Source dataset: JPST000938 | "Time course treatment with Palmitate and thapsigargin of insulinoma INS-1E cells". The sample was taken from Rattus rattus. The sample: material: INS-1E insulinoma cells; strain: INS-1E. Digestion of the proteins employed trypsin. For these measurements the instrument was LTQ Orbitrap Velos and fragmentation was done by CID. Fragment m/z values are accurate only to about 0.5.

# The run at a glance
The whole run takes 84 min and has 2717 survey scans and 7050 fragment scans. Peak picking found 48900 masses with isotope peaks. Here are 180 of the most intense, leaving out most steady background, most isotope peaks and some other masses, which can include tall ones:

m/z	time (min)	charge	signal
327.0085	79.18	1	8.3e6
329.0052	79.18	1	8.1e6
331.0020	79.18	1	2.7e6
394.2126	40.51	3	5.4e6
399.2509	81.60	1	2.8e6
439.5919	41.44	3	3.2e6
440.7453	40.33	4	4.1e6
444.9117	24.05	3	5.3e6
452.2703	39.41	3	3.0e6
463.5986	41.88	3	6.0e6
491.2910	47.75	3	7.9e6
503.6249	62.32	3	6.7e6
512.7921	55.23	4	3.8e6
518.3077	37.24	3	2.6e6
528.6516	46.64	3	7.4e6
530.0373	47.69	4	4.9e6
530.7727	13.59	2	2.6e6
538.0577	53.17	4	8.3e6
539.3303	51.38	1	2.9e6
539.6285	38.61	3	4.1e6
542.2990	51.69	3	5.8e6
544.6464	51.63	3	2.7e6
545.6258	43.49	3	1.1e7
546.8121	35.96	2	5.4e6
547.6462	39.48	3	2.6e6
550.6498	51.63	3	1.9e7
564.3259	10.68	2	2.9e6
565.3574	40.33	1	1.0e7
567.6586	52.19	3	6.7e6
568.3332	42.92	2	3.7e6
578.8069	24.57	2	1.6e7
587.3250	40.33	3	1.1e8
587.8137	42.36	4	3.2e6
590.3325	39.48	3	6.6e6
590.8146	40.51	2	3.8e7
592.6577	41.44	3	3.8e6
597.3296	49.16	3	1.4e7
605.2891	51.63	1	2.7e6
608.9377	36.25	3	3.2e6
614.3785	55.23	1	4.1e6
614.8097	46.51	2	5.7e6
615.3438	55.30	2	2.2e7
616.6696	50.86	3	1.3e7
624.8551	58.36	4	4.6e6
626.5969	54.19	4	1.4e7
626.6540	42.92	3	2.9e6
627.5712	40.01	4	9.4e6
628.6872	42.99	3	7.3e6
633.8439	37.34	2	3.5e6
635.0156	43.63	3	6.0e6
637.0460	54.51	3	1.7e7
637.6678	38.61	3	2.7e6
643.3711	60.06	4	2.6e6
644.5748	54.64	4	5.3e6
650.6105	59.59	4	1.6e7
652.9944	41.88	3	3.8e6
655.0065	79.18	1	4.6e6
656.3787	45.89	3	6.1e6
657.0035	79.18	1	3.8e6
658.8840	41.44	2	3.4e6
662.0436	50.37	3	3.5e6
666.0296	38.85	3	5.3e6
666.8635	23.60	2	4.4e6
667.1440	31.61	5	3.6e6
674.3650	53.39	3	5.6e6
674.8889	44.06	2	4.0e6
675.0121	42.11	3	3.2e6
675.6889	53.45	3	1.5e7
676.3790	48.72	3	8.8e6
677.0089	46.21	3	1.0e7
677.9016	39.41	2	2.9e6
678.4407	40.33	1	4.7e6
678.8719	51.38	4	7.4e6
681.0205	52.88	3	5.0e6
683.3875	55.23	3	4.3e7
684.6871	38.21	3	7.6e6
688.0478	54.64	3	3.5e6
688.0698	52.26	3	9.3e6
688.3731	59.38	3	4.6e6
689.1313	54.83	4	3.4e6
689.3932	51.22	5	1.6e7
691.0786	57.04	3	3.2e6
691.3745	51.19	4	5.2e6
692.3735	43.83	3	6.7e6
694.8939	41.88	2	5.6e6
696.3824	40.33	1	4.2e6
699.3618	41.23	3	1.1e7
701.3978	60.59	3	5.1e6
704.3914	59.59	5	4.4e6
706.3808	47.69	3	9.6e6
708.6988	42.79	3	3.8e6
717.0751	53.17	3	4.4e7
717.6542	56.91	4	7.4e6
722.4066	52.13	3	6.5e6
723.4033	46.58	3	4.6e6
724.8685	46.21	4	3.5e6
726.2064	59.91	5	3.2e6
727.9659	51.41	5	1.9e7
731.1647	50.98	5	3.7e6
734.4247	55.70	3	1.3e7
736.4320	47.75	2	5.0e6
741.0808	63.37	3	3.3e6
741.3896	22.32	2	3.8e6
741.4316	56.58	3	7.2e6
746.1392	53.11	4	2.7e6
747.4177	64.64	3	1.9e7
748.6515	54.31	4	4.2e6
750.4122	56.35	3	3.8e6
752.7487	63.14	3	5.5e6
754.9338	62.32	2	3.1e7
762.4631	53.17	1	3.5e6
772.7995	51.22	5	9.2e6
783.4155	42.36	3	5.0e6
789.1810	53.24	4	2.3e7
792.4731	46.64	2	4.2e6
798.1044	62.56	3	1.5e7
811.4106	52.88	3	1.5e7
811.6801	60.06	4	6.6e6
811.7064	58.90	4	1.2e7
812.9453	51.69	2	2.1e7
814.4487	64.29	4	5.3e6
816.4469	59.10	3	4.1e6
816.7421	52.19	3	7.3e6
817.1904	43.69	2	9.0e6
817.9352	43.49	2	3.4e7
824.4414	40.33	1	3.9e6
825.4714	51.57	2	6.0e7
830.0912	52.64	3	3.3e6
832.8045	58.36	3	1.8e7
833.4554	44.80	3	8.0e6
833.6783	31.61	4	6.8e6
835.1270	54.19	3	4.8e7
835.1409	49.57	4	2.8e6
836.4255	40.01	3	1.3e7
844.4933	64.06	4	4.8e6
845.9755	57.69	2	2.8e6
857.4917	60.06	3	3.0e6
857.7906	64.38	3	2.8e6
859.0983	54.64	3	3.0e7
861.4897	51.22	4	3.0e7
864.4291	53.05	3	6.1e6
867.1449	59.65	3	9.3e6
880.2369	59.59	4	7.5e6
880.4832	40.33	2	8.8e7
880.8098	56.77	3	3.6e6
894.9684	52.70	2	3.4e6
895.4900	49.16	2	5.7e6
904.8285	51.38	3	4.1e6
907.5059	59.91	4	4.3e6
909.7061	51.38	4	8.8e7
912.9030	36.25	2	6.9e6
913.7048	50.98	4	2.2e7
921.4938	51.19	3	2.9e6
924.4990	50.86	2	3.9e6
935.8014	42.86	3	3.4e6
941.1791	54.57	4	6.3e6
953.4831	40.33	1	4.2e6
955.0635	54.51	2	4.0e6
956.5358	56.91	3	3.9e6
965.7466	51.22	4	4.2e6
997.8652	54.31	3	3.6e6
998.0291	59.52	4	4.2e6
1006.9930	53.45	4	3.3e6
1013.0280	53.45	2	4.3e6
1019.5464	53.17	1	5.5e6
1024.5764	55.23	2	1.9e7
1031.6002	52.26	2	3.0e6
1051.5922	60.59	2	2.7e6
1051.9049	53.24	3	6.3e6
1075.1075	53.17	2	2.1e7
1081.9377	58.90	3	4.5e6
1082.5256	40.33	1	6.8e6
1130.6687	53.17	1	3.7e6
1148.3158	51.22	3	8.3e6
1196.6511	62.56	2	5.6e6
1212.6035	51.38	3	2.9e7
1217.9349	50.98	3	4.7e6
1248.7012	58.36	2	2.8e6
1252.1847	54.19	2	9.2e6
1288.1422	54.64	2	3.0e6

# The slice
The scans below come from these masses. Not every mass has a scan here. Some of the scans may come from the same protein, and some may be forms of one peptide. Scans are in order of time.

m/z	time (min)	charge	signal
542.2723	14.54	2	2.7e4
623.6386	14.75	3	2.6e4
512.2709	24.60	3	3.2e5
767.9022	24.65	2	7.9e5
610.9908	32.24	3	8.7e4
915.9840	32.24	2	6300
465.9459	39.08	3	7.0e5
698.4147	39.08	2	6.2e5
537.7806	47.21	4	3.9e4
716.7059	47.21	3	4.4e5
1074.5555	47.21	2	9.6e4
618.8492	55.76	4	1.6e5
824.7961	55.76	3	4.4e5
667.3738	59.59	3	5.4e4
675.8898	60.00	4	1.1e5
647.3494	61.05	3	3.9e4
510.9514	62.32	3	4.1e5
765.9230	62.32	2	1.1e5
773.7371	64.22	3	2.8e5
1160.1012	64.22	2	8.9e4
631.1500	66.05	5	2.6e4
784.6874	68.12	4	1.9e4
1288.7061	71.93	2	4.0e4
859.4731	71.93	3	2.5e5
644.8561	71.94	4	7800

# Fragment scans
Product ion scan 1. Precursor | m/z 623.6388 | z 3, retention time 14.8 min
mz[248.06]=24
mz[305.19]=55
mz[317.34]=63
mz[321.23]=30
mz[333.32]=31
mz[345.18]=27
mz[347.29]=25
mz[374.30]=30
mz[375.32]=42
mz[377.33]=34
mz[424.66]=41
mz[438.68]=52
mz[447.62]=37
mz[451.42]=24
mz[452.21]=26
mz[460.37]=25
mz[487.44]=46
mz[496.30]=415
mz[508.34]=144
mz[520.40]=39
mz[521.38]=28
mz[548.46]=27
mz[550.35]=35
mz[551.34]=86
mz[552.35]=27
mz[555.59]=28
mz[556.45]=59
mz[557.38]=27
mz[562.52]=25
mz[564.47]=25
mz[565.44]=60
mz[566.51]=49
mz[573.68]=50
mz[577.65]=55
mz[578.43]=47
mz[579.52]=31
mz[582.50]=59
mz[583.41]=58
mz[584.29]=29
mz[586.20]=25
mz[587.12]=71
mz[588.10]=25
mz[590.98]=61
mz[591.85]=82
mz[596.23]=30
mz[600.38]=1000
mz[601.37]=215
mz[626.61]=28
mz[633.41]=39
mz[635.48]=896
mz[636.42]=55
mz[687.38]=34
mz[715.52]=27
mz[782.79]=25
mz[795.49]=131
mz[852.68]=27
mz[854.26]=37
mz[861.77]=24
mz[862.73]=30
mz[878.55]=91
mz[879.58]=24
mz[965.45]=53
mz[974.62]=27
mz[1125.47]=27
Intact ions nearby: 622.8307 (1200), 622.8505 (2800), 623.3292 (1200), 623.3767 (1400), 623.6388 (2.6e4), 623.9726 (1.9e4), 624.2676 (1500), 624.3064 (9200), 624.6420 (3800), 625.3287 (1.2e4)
Top hit: [iTRAQ8plex]-GRDNEDYDPQTVR
Reliability: high, 99%
Not ruled out: none in contention
From: ubiquitinyl hydrolase 1 (Usp9x, A0A0G2K2C7, Rattus norvegicus)
Interpreted peaks: 375.32 (y3) | 496.30 (b6(2+)) | 600.38 (y5) | 601.37 (y5 13C) | 633.41 (b3) | 635.48 (b8(2+)) | 715.52 (y6) | 878.55 (y7) | 879.58 (y7 13C)

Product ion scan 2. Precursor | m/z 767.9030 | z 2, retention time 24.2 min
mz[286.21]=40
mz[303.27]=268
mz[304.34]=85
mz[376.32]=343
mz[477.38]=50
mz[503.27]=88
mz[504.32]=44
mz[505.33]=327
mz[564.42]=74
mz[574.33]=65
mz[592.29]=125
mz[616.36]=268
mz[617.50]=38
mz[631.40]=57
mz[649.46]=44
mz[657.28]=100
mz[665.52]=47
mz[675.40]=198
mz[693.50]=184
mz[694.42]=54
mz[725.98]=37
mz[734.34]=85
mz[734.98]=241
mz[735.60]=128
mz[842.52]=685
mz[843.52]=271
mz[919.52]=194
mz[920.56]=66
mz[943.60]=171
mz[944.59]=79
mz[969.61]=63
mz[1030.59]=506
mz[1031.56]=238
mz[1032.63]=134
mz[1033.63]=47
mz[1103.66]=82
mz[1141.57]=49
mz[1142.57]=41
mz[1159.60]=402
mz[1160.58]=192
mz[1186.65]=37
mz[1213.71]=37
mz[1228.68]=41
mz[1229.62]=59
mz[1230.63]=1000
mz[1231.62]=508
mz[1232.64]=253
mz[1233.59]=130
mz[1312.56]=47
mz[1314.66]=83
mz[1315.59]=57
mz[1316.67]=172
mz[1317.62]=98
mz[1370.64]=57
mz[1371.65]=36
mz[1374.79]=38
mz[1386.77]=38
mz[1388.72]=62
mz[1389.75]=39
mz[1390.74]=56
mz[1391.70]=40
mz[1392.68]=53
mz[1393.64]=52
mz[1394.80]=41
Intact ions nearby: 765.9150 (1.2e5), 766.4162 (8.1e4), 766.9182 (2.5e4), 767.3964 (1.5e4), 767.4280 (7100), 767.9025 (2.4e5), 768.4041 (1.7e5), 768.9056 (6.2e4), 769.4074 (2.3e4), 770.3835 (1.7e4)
Top hit: [iTRAQ8plex]-AESTPEIAEQR
Reliability: high, 99%
Not ruled out: none in contention
From: COP9 signalosome complex subunit 1 (Gps1, P97834, Rattus norvegicus)
Interpreted peaks: 286.21 (y2-NH3) | 303.27 (y2) | 376.32 (b1) | 477.38 (a2) | 503.27 (y4) | 505.33 (b2) | 564.42 (a3) | 574.33 (b3-H2O) | 592.29 (b3) | 616.36 (y5) | 617.50 (y5 13C) | 665.52 (a4) | 675.40 (b4-H2O) | 693.50 (b4) | 694.42 (b4 13C) | 842.52 (y7) | 843.52 (y7 13C) | 919.52 (b6) | 920.56 (b6 13C) | 943.60 (y8) | 944.59 (y8 13C) | 1030.59 (y9) | 1031.56 (y9 13C) | 1032.63 (b7) | 1033.63 (b7 13C) | 1103.66 (b8) | 1141.57 (y10-H2O) | 1159.60 (y10) | 1160.58 (y10 13C)

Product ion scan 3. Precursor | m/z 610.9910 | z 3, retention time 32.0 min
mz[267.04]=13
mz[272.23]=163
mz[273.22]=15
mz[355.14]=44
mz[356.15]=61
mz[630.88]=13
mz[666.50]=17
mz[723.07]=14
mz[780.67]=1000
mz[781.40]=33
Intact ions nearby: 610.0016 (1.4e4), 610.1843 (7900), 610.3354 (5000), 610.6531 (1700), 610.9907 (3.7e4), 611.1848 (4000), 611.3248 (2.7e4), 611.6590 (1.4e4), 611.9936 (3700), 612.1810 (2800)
Top hit: [iTRAQ8plex]-ELRDQNAEALDPR
Reliability: fairly high, 90%
Not ruled out: none in contention
From: Ankyrin repeat domain 13a (Ankrd13a, A0A8I5ZL63, Rattus norvegicus)
Interpreted peaks: 272.23 (y2) | 780.67 (b11(2+))

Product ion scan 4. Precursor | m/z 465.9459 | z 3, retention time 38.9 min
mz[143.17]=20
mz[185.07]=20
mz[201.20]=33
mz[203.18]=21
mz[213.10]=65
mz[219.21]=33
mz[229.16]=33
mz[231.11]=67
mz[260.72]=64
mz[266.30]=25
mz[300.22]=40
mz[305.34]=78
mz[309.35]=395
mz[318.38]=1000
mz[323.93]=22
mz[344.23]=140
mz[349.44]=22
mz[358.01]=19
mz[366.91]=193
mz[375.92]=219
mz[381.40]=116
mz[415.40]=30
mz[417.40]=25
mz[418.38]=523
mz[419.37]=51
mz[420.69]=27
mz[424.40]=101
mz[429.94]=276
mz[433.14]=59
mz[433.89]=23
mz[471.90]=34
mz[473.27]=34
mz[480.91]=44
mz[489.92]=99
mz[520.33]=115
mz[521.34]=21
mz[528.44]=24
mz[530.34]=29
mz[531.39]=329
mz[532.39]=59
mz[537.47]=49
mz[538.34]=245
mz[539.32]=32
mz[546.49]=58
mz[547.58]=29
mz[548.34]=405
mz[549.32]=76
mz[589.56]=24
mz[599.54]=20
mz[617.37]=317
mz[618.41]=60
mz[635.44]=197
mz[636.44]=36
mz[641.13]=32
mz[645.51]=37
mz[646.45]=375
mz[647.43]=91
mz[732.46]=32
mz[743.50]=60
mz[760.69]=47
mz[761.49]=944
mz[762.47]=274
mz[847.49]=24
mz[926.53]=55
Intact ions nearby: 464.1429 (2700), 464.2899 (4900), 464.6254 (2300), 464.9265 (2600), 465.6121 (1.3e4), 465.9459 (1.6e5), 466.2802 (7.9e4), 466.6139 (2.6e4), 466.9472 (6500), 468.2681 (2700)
Top hit: [iTRAQ8plex]-LLDDPSK[iTRAQ8plex]
Reliability: high, 98%
Not ruled out: none in contention
From: SWI/SNF-related matrix-associated actin-dependent regulator of chromatin subfamily D member 2 (Smarcd2, O54772, Rattus norvegicus)
Interpreted peaks: 318.38 (y3(2+)) | 366.91 (y4-H2O(2+)) | 375.92 (y4(2+)) | 381.40 (b4(2+)) | 418.38 (b1) | 419.37 (b1 13C) | 424.40 (y5-H2O(2+)) | 429.94 (b5(2+)) | 473.27 (b6(2+)) | 489.92 (y6(2+)) | 520.33 (y2-H2O) | 531.39 (b2) | 532.39 (b2 13C) | 538.34 (y2) | 539.32 (y2 13C) | 635.44 (y3) | 636.44 (y3 13C) | 646.45 (b3) | 647.43 (b3 13C) | 732.46 (y4-H2O) | 743.50 (b4-H2O) | 761.49 (b4) | 762.47 (b4 13C) | 847.49 (y5-H2O)

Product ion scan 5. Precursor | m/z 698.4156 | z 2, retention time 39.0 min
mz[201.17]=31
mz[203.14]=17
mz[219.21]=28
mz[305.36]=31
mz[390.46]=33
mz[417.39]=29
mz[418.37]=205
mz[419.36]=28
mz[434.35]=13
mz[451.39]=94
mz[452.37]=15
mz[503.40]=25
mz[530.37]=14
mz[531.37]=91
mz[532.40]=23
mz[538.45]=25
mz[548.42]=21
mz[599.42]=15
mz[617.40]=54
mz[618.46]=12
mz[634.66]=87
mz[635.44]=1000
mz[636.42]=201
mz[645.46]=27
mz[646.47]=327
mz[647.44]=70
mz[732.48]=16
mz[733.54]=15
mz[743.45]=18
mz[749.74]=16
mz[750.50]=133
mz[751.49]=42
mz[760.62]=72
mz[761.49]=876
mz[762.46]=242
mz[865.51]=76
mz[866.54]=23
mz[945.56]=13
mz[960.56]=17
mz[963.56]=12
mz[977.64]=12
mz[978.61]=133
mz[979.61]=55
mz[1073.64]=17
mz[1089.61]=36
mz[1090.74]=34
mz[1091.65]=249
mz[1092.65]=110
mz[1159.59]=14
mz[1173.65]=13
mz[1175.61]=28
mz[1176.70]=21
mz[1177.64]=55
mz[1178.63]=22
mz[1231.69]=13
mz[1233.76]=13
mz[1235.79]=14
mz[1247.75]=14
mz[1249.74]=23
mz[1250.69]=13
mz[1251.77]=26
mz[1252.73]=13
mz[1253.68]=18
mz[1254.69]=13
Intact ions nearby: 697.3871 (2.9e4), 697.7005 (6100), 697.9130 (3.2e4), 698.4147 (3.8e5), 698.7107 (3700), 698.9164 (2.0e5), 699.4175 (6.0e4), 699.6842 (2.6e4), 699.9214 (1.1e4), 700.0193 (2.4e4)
Same neutral mass as scan 4, at another charge and at about the same time. Recurring here: scan 4's b1, b2, b3, b4, y2 and y3.
Top hit: [iTRAQ8plex]-LLDDPSK[iTRAQ8plex]
Reliability: high, 99%
Not ruled out: none in contention
From: SWI/SNF-related matrix-associated actin-dependent regulator of chromatin subfamily D member 2 (Smarcd2, O54772, Rattus norvegicus)
Interpreted peaks: 390.46 (a1) | 418.37 (b1) | 419.36 (b1 13C) | 451.39 (y1) | 452.37 (y1 13C) | 503.40 (a2) | 531.37 (b2) | 532.40 (b2 13C) | 538.45 (y2) | 617.40 (y3-H2O) | 635.44 (y3) | 636.42 (y3 13C) | 646.47 (b3) | 647.44 (b3 13C) | 750.50 (y4) | 751.49 (y4 13C) | 761.49 (b4) | 762.46 (b4 13C) | 865.51 (y5) | 866.54 (y5 13C) | 945.56 (b6) | 978.61 (y6) | 979.61 (y6 13C)

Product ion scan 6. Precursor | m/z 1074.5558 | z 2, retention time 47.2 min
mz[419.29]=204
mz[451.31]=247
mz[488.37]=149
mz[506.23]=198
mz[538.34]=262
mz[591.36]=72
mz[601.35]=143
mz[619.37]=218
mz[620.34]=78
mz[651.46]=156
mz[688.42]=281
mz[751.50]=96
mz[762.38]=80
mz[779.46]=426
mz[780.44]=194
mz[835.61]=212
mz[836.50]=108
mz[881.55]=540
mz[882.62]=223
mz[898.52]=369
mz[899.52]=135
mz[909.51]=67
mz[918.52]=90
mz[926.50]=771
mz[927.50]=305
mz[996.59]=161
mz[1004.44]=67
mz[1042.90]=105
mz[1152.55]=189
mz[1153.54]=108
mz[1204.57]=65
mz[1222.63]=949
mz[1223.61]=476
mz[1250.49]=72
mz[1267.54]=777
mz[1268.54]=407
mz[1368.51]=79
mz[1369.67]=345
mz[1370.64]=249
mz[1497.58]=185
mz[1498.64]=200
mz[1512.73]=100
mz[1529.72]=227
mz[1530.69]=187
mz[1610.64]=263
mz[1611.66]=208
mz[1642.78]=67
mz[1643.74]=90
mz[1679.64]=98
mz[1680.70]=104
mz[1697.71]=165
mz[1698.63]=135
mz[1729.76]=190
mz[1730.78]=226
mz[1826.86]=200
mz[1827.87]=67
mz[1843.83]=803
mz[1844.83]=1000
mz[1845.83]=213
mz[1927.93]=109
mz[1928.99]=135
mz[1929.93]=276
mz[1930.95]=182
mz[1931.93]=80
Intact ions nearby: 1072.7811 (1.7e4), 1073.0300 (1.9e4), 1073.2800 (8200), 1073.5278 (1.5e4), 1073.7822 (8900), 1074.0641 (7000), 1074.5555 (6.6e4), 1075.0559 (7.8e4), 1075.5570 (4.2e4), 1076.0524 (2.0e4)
Top hit: [iTRAQ8plex]-NSLC[Carbamidomethyl]FPEDTEISK[iTRAQ8plex]
Reliability: high, 99%
Not ruled out: none in contention
From: Rho-associated protein kinase 2 (Rock2, Q62868, Rattus norvegicus)
Interpreted peaks: 419.29 (b1) | 451.31 (y1) | 488.37 (b2-H2O) | 506.23 (b2) | 538.34 (y2) | 591.36 (a3) | 601.35 (b3-H2O) | 619.37 (b3) | 620.34 (b3 13C) | 651.46 (y3) | 762.38 (b4-NH3) | 779.46 (b4) | 780.44 (y4) | 881.55 (y5) | 882.62 (y5 13C) | 898.52 (a5) | 909.51 (b5-NH3) | 926.50 (b5) | 927.50 (b5 13C) | 996.59 (y6) | 1152.55 (b7) | 1153.54 (b7 13C) | 1204.57 (y8-H2O) | 1222.63 (y8) | 1223.61 (y8 13C) | 1250.49 (b8-NH3) | 1267.54 (b8) | 1268.54 (b8 13C) | 1368.51 (b9) | 1369.67 (y9) | 1370.64 (y9 13C) | 1497.58 (b10) | 1498.64 (b10 13C) | 1512.73 (y10-NH3) | 1529.72 (y10) | 1530.69 (y10 13C) | 1610.64 (b11) | 1611.66 (b11 13C) | 1642.78 (y11) | 1697.71 (b12) | 1698.63 (b12 13C) | 1729.76 (y12) | 1730.78 (y12 13C)

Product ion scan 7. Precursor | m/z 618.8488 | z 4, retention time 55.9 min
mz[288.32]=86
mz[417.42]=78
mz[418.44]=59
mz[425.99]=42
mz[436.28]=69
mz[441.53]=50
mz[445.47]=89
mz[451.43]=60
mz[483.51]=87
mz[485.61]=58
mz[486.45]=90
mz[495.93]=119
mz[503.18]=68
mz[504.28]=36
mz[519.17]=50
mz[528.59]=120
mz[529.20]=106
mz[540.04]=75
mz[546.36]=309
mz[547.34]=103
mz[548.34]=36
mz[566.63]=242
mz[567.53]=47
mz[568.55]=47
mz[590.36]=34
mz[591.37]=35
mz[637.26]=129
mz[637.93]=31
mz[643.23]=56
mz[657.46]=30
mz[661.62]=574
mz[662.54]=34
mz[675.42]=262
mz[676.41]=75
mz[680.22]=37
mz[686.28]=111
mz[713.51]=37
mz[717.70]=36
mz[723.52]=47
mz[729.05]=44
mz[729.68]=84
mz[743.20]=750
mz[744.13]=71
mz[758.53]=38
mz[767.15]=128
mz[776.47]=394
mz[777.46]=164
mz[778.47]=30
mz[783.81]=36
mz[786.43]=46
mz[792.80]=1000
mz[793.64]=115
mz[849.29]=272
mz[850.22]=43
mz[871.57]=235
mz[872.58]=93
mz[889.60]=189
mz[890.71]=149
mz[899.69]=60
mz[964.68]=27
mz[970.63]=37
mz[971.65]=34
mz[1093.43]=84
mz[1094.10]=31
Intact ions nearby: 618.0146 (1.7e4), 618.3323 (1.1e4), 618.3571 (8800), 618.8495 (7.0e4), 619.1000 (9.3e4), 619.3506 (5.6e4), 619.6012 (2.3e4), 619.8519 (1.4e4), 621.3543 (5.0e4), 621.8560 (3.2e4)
Top hit: [iTRAQ8plex]-LK[iTRAQ8plex]DLGADYVLTEEELR
Reliability: high, 99%
Not ruled out: none in contention
From: Enoyl-[acyl-carrier-protein] reductase, mitochondrial (Mecr, Q9Z311, Rattus norvegicus)
Interpreted peaks: 288.32 (y2) | 417.42 (y3) | 425.99 (b2(2+)) | 445.47 (y7(2+)) | 483.51 (b3(2+)) | 540.04 (b4(2+)) | 546.36 (y4) | 547.34 (y4 13C) | 657.46 (y5-H2O) | 661.62 (b7(2+)) | 675.42 (y5) | 676.41 (y5 13C) | 743.20 (b8(2+)) | 758.53 (y6-H2O) | 776.47 (y6) | 777.46 (y6 13C) | 792.80 (b9(2+)) | 849.29 (b10(2+)) | 871.57 (y7-H2O) | 872.58 (y7-H2O 13C) | 889.60 (y7) | 899.69 (b11(2+)) | 970.63 (y8-H2O) | 1093.43 (b14(2+))

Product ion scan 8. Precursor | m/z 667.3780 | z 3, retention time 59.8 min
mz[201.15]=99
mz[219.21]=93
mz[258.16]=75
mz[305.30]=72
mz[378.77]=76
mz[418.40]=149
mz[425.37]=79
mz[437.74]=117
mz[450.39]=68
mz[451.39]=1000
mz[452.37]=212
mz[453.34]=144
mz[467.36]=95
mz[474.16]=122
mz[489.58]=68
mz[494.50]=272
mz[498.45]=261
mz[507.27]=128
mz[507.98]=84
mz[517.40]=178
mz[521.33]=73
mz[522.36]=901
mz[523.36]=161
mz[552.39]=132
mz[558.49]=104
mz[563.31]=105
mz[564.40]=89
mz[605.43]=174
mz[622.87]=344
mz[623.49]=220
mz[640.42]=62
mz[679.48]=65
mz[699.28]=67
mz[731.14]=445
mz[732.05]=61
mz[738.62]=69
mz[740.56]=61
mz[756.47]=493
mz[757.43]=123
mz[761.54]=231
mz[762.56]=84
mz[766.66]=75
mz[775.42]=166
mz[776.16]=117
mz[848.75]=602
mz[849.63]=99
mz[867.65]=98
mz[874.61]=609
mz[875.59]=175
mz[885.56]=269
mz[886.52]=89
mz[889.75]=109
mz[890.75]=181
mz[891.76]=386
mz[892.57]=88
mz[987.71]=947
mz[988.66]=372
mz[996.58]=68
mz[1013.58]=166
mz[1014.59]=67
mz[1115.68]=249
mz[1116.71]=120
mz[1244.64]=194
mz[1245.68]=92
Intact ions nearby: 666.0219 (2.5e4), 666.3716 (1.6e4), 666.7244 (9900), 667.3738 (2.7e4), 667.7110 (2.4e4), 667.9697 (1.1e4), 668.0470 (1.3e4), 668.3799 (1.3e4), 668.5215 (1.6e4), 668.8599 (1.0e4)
Top hit: [iTRAQ8plex]-LVEDLIQESM[Oxidation]AK[iTRAQ8plex]
Reliability: high, 99%
Not ruled out: none in contention
From: DnaJ (Hsp40) homolog, subfamily C, member 28 (Dnajc28, A0A8I6ACY5, Rattus norvegicus)
Interpreted peaks: 378.77 (y4(2+)) | 418.40 (b1) | 451.39 (y1) | 452.37 (y1 13C) | 494.50 (b6(2+)) | 498.45 (y6-H2O(2+)) | 507.27 (y6(2+)) | 517.40 (b2) | 522.36 (y2) | 523.36 (y2 13C) | 558.49 (b7(2+)) | 622.87 (b8(2+)) | 731.14 (b10-H2O(2+)) | 756.47 (y4) | 757.43 (y4 13C) | 761.54 (b4) | 762.56 (b4 13C) | 766.66 (b11-H2O(2+)) | 775.42 (b11(2+)) | 874.61 (b5) | 875.59 (b5 13C) | 885.56 (y5) | 886.52 (y5 13C) | 987.71 (b6) | 988.66 (b6 13C) | 996.58 (y6-NH3) | 1013.58 (y6) | 1014.59 (y6 13C) | 1115.68 (b7) | 1116.71 (b7 13C) | 1244.64 (b8) | 1245.68 (b8 13C)

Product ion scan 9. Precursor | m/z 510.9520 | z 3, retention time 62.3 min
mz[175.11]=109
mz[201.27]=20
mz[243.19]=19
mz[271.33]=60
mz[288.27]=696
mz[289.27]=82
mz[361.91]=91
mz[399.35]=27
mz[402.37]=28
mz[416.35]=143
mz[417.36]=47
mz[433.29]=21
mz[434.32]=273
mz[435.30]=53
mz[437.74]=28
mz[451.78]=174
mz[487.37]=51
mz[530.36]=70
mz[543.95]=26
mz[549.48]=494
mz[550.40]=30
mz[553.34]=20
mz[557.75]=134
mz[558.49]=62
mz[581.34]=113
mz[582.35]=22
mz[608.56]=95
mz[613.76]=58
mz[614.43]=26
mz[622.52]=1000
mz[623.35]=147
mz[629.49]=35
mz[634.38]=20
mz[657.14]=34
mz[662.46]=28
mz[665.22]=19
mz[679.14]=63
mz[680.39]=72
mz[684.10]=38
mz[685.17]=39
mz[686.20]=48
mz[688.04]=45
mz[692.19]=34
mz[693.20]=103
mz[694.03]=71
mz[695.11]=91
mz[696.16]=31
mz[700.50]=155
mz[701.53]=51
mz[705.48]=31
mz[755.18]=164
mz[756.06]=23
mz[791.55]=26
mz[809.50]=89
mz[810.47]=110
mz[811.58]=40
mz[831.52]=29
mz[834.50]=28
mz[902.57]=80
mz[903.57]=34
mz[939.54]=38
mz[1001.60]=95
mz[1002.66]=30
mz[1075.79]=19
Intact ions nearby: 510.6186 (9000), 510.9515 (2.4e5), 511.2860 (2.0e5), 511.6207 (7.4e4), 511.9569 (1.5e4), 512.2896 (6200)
Top hit: [iTRAQ8plex]-EFVEAVLELR and a sodium ion in place of a proton (+21.982 Da), position not fixed by the fragments
Reliability: fairly high, 90%
Not ruled out: none in contention
From: Core histone macro-H2A.1 (Macroh2a1, Q02874, Rattus norvegicus)
Interpreted peaks: 175.11 (y1) | 271.33 (y2-NH3) | 288.27 (y2) | 399.35 (y3-H2O) | 416.35 (b4(2+)) | 434.32 (b1) | 435.30 (b1 13C) | 451.78 (b5(2+)) | 530.36 (y4) | 549.48 (y9(2+)) | 553.34 (a2) | 557.75 (b7(2+)) | 581.34 (b2) | 582.35 (b2 13C) | 622.52 (b8(2+)) | 629.49 (y5) | 662.46 (b3-H2O) | 680.39 (b3) | 700.50 (y6) | 701.53 (y6 13C) | 831.52 (b4) | 834.50 (y7-NH3) | 902.57 (b5) | 903.57 (b5 13C) | 1001.60 (b6) | 1002.66 (b6 13C)

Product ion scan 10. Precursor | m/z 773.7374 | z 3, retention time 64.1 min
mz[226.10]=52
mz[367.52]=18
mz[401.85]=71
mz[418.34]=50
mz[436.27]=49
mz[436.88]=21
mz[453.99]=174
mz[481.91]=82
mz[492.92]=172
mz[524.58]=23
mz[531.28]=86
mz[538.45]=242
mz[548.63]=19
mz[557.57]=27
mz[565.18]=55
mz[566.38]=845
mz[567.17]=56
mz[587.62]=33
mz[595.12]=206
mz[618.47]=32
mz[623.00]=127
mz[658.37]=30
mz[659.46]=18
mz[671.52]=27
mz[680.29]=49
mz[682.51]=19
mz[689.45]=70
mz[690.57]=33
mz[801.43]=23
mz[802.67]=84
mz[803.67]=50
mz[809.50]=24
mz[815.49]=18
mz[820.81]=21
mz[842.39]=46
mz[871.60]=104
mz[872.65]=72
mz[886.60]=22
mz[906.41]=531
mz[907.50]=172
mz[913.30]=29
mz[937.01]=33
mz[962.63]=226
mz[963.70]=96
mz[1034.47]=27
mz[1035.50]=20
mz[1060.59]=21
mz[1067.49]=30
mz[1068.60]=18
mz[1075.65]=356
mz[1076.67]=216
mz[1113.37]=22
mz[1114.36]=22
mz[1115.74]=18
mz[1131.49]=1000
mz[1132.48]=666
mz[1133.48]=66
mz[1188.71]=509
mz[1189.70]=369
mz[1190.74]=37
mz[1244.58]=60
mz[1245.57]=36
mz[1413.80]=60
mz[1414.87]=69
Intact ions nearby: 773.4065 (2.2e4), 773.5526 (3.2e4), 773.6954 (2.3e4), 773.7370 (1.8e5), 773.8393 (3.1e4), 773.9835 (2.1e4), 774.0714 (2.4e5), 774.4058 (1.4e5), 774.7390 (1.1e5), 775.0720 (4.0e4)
Top hit: [iTRAQ8plex]-LLSALC[Carbamidomethyl]ILPQPEDM[Oxidation]NER
Reliability: high, 99%
Not ruled out: none in contention
From: Protein diaphanous homolog 1 (Diaph1, F1M775, Rattus norvegicus)
Interpreted peaks: 418.34 (b1) | 453.99 (y7(2+)) | 481.91 (b6(2+)) | 531.28 (b2) | 538.45 (b7(2+)) | 565.18 (y4) | 566.38 (y9(2+)) | 595.12 (b8(2+)) | 618.47 (b3) | 623.00 (y10(2+)) | 671.52 (b4-H2O) | 680.29 (y5) | 689.45 (b4) | 690.57 (b4 13C) | 802.67 (b5) | 803.67 (b5 13C) | 842.39 (y14-H2O(2+)) | 906.41 (y7) | 907.50 (y7 13C) | 962.63 (b6) | 963.70 (b6 13C) | 1034.47 (y8) | 1035.50 (y8 13C) | 1075.65 (b7) | 1076.67 (b7 13C) | 1131.49 (y9) | 1132.48 (y9 13C) | 1188.71 (b8) | 1189.70 (b8 13C) | 1244.58 (y10) | 1245.57 (y10 13C) | 1413.80 (b10)

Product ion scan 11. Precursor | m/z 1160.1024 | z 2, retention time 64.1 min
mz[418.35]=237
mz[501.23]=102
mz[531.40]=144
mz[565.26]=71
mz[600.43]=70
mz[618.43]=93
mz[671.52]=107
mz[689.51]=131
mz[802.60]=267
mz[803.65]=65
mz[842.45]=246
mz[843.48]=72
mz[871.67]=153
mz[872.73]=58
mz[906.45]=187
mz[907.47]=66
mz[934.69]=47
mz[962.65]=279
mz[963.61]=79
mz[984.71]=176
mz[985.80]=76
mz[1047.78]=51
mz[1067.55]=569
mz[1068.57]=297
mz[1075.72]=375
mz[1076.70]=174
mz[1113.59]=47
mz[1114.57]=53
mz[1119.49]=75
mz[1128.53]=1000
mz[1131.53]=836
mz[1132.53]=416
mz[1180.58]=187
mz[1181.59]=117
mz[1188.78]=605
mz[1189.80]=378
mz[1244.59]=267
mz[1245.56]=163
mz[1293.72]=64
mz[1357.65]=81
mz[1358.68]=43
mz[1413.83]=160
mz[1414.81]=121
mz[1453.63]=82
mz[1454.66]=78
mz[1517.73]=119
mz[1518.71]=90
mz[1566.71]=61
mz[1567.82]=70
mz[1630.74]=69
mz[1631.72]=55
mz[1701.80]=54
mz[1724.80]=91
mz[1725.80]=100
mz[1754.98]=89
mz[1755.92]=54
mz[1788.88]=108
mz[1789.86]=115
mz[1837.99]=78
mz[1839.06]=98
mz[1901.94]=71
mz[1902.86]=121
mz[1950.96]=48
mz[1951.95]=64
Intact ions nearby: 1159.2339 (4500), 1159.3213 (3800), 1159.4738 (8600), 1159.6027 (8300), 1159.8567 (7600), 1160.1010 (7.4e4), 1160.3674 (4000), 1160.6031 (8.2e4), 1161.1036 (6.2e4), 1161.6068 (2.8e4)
The same neutral mass as scan 10, at another charge and at about the same time. Recurring here: that scan's b6, b7, b8, b10, y4, y7, y9 and y10.
Top hit: [iTRAQ8plex]-LLSALC[Carbamidomethyl]ILPQPEDM[Oxidation]NER
Reliability: high, 99%
Not ruled out: none in contention
From: Protein diaphanous homolog 1 (Diaph1, F1M775, Rattus norvegicus)
Interpreted peaks: 418.35 (b1 or y3) | 531.40 (b2) | 565.26 (y4) | 600.43 (b3-H2O) | 618.43 (b3) | 671.52 (b4-H2O) | 689.51 (b4) | 802.60 (b5) | 803.65 (b5 13C) | 842.45 (y14-H2O(2+)) | 906.45 (y7) | 907.47 (y7 13C) | 934.69 (a6) | 962.65 (b6) | 963.61 (b6 13C) | 1047.78 (a7) | 1075.72 (b7) | 1076.70 (b7 13C) | 1113.59 (y9-H2O) | 1114.57 (y9-NH3) | 1131.53 (y9) | 1132.53 (y9 13C) | 1188.78 (b8) | 1189.80 (b8 13C) | 1244.59 (y10) | 1245.56 (y10 13C) | 1357.65 (y11) | 1358.68 (y11 13C) | 1413.83 (b10) | 1414.81 (b10 13C) | 1517.73 (y12) | 1518.71 (y12 13C) | 1630.74 (y13) | 1631.72 (y13 13C) | 1701.80 (y14) | 1754.98 (b13) | 1755.92 (b13 13C) | 1788.88 (y15) | 1789.86 (y15 13C) | 1901.94 (y16)

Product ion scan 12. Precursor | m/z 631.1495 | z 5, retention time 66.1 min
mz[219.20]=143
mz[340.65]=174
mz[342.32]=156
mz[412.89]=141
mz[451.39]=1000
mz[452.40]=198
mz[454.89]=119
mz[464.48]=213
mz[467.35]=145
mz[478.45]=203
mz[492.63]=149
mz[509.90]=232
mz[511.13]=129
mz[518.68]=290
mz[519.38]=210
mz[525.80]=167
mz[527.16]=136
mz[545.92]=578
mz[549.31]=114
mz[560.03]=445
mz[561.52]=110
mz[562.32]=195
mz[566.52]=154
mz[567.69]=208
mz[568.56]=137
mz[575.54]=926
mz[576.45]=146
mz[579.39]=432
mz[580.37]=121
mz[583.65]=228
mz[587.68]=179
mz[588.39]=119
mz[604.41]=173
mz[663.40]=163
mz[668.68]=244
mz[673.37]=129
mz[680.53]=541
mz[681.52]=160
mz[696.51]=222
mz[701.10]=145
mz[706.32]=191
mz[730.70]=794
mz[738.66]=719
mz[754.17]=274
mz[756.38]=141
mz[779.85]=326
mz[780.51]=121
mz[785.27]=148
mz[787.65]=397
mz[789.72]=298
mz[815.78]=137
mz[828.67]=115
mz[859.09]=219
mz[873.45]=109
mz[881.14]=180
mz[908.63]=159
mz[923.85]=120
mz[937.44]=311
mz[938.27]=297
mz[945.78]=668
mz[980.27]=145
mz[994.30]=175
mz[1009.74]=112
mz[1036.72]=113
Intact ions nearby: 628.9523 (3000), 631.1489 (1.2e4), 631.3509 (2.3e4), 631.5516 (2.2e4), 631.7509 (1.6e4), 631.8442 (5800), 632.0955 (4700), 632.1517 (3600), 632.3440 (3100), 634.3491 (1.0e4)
Top hit: [iTRAQ8plex]-AK[iTRAQ8plex]FYP[Oxidation]EDVADELIQDITQK[iTRAQ8plex]
Reliability: low, 55%
Not ruled out: none in contention
From: Ezrin (Ezr, P31977, Rattus norvegicus), if the peptide is right
Interpreted peaks: 451.39 (y1) | 452.40 (y1 13C) | 478.45 (b3(2+)) | 560.03 (b4(2+)) | 575.54 (y7(2+)) | 579.39 (y2) | 580.37 (y2 13C) | 680.53 (y3) | 681.52 (y3 13C) | 696.51 (y9(2+)) | 738.66 (b7(2+)) | 754.17 (y10(2+)) | 780.51 (a2 or y11-H2O(2+)) | 789.72 (y11(2+)) | 881.14 (b10(2+)) | 908.63 (y5) | 945.78 (b11(2+)) | 1036.72 (y6)

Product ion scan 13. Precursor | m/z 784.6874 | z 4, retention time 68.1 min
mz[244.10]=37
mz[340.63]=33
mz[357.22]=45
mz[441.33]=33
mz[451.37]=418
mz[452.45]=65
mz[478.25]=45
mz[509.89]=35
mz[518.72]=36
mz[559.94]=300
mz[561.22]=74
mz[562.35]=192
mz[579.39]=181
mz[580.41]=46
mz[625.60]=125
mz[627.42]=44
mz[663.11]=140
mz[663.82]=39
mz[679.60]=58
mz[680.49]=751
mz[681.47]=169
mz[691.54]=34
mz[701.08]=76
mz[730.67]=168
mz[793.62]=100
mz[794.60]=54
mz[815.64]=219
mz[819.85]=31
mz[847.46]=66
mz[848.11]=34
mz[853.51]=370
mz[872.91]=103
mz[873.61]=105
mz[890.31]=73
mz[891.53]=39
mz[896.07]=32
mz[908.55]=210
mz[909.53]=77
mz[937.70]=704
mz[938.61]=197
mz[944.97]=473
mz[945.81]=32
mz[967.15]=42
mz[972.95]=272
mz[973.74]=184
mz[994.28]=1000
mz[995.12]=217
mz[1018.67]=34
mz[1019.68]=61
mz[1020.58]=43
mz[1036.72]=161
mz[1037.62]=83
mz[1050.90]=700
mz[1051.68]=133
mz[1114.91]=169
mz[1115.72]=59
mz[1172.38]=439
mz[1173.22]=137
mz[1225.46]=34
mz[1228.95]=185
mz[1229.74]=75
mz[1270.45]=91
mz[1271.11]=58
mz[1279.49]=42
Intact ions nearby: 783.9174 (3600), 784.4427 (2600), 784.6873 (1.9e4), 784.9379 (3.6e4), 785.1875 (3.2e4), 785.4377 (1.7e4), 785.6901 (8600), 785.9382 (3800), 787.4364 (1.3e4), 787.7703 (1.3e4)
Top hit: [iTRAQ8plex]-AK[iTRAQ8plex]FYPEDVADELIQDITQK[iTRAQ8plex]
Reliability: high, 99%
Not ruled out: none in contention
From: Ezrin (Ezr, P31977, Rattus norvegicus)
Interpreted peaks: 451.37 (y1) | 452.45 (y1 13C) | 478.25 (b3(2+)) | 559.94 (b4(2+)) | 562.35 (y2-NH3) | 579.39 (y2) | 580.41 (y2 13C) | 680.49 (y3) | 681.47 (y3 13C) | 730.67 (b7(2+)) | 793.62 (y4) | 794.60 (y4 13C) | 815.64 (b9(2+)) | 872.91 (b10(2+)) | 908.55 (y5) | 909.53 (y5 13C) | 937.70 (b11(2+)) | 994.28 (b12(2+)) | 1018.67 (y6-H2O) | 1019.68 (y6-NH3) | 1020.58 (y6-NH3 13C) | 1036.72 (y6) | 1037.62 (y6 13C) | 1050.90 (b13(2+)) | 1114.91 (b14(2+)) | 1172.38 (b15(2+)) | 1228.95 (b16(2+)) | 1270.45 (b17-H2O(2+))

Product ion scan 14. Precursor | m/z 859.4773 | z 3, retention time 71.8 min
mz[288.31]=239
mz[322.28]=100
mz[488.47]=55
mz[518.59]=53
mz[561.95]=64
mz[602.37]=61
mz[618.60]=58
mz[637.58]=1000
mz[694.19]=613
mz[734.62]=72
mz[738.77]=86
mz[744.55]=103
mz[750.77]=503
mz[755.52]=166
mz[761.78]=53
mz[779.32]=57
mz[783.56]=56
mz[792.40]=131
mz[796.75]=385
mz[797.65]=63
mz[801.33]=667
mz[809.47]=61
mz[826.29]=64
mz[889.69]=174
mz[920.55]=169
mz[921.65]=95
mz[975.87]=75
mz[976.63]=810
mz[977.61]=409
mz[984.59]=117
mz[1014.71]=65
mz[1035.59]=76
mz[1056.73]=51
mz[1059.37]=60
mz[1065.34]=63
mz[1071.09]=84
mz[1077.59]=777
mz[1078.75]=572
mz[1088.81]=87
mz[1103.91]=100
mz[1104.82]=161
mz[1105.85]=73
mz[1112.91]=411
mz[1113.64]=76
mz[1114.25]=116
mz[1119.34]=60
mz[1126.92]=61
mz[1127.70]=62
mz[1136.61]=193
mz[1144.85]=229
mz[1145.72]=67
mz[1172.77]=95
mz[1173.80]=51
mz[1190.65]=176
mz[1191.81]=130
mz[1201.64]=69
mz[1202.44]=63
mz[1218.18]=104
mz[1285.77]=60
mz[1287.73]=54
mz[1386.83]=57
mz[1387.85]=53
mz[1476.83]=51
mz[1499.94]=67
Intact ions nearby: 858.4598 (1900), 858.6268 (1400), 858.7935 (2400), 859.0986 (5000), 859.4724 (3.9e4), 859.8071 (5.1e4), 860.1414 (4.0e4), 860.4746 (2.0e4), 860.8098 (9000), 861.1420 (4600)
Top hit: [iTRAQ8plex]-VGC[Carbamidomethyl]LQLINALITPAEELDFR
Reliability: fairly high, 90%
Not ruled out: none in contention
From: Protein diaphanous homolog 1 (Diaph1, F1M775, Rattus norvegicus)
Interpreted peaks: 322.28 (y2) | 637.58 (b9(2+)) | 694.19 (b10(2+)) | 734.62 (b4) | 750.77 (b11(2+)) | 801.33 (b12(2+) or y14(2+)) | 976.63 (y8) | 977.61 (y8 13C) | 1071.09 (b17(2+)) | 1077.59 (y9) | 1078.75 (y9 13C) | 1088.81 (b7) | 1119.34 (b18-H2O(2+)) | 1190.65 (y10) | 1191.81 (y10 13C) | 1201.64 (b19(2+)) | 1285.77 (y11-H2O) | 1386.83 (b10) | 1387.85 (b10 13C) | 1499.94 (b11)

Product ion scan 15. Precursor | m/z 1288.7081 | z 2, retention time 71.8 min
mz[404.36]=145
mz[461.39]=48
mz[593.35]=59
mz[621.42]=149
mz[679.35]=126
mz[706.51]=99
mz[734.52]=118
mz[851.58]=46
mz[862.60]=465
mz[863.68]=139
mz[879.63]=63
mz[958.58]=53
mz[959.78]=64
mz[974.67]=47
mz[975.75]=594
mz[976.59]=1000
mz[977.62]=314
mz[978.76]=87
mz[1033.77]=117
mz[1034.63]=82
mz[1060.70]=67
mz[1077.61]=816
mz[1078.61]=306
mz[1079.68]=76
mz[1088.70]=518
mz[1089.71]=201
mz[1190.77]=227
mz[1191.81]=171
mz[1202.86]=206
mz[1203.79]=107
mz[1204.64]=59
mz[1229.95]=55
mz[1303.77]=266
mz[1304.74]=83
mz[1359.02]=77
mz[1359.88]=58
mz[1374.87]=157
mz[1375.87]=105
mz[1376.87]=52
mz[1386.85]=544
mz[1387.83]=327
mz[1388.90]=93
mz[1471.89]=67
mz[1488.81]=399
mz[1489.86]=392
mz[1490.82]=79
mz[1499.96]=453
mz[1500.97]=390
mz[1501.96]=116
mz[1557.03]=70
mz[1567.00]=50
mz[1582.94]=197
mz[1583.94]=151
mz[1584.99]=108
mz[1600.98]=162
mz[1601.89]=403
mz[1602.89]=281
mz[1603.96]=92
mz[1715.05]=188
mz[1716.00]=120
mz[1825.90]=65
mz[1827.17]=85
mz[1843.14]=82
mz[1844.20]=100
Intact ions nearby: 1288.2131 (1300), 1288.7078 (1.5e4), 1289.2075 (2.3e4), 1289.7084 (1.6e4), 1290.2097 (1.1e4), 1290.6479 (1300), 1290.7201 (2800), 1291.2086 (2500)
The same neutral mass as scan 14, in a different charge state and at about the same time. The peaks in common include scan 14's b4, b7, b10, b11, y8, y9 and y10.
Top hit: [iTRAQ8plex]-VGC[Carbamidomethyl]LQLINALITPAEELDFR
Reliability: high, 99%
Not ruled out: none in contention
From: Protein diaphanous homolog 1 (Diaph1, F1M775, Rattus norvegicus)
Interpreted peaks: 404.36 (b1) | 461.39 (b2) | 593.35 (a3) | 621.42 (b3) | 679.35 (y5) | 706.51 (a4) | 734.52 (b4) | 862.60 (b5) | 863.68 (b5 13C) | 879.63 (y7) | 975.75 (b6) | 976.59 (y8) | 977.62 (y8 13C) | 1060.70 (a7) | 1077.61 (y9) | 1078.61 (y9 13C) | 1088.70 (b7) | 1089.71 (b7 13C) | 1190.77 (y10) | 1191.81 (y10 13C) | 1202.86 (b8) | 1203.79 (b8 13C) | 1303.77 (y11) | 1304.74 (y11 13C) | 1359.02 (a10) | 1374.87 (y12) | 1375.87 (y12 13C) | 1386.85 (b10) | 1387.83 (b10 13C) | 1488.81 (y13) | 1489.86 (y13 13C) | 1499.96 (b11) | 1500.97 (b11 13C) | 1582.94 (b12-H2O) | 1600.98 (b12) | 1601.89 (y14) | 1602.89 (y14 13C) | 1715.05 (y15) | 1716.00 (y15 13C) | 1843.14 (y16) | 1844.20 (y16 13C)

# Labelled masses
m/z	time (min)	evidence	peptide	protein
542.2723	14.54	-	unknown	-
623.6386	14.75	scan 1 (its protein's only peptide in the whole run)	[iTRAQ8plex]-GRDNEDYDPQTVR	Usp9x (rests on one peptide)
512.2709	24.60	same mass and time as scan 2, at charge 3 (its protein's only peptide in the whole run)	[iTRAQ8plex]-AESTPEIAEQR	Gps1 (rests on one peptide)
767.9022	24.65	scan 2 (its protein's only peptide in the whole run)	[iTRAQ8plex]-AESTPEIAEQR	Gps1 (rests on one peptide)
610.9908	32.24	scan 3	[iTRAQ8plex]-ELRDQNAEALDPR	Ankrd13a
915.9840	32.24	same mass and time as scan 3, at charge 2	[iTRAQ8plex]-ELRDQNAEALDPR	Ankrd13a
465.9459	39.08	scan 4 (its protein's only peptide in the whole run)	[iTRAQ8plex]-LLDDPSK[iTRAQ8plex]	Smarcd2 (rests on one peptide)
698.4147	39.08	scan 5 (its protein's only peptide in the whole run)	[iTRAQ8plex]-LLDDPSK[iTRAQ8plex]	Smarcd2 (rests on one peptide)
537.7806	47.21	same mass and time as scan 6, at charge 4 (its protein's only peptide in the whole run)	[iTRAQ8plex]-NSLC[Carbamidomethyl]FPEDTEISK[iTRAQ8plex]	Rock2 (rests on one peptide)
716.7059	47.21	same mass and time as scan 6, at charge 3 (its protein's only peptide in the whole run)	[iTRAQ8plex]-NSLC[Carbamidomethyl]FPEDTEISK[iTRAQ8plex]	Rock2 (rests on one peptide)
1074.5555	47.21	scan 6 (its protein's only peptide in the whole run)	[iTRAQ8plex]-NSLC[Carbamidomethyl]FPEDTEISK[iTRAQ8plex]	Rock2 (rests on one peptide)
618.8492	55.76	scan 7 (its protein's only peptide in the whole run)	[iTRAQ8plex]-LK[iTRAQ8plex]DLGADYVLTEEELR	Mecr (rests on one peptide)
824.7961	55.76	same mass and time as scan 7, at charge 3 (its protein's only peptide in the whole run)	[iTRAQ8plex]-LK[iTRAQ8plex]DLGADYVLTEEELR	Mecr (rests on one peptide)
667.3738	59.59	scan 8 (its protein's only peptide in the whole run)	[iTRAQ8plex]-LVEDLIQESM[Oxidation]AK[iTRAQ8plex]	Dnajc28 (rests on one peptide)
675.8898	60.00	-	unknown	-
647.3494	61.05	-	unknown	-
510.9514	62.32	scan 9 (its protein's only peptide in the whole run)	[iTRAQ8plex]-EFVEAVLELR with a sodium ion in place of a proton (+21.982 Da); the site is not settled	Macroh2a1 (rests on one peptide)
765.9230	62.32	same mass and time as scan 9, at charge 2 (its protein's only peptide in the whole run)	[iTRAQ8plex]-EFVEAVLELR plus a sodium ion in place of a proton (+21.982 Da), site not determined	Macroh2a1 (rests on one peptide)
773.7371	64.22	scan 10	[iTRAQ8plex]-LLSALC[Carbamidomethyl]ILPQPEDM[Oxidation]NER	Diaph1
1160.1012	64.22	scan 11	[iTRAQ8plex]-LLSALC[Carbamidomethyl]ILPQPEDM[Oxidation]NER	Diaph1
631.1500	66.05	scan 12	[iTRAQ8plex]-AK[iTRAQ8plex]FYP[Oxidation]EDVADELIQDITQK[iTRAQ8plex] (uncertain)	Ezr, if the peptide is right
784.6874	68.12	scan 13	[iTRAQ8plex]-AK[iTRAQ8plex]FYPEDVADELIQDITQK[iTRAQ8plex]	Ezr
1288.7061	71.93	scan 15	[iTRAQ8plex]-VGC[Carbamidomethyl]LQLINALITPAEELDFR	Diaph1
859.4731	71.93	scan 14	[iTRAQ8plex]-VGC[Carbamidomethyl]LQLINALITPAEELDFR	Diaph1
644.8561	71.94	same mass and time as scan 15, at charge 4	[iTRAQ8plex]-VGC[Carbamidomethyl]LQLINALITPAEELDFR	Diaph1

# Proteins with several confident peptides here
- Scans 10, 11, 14 and 15: 2 peptides of Protein diaphanous homolog 1 (Diaph1, F1M775, Rattus norvegicus). These scans cover residues 262-278 and 312-331 of its 1265 residues.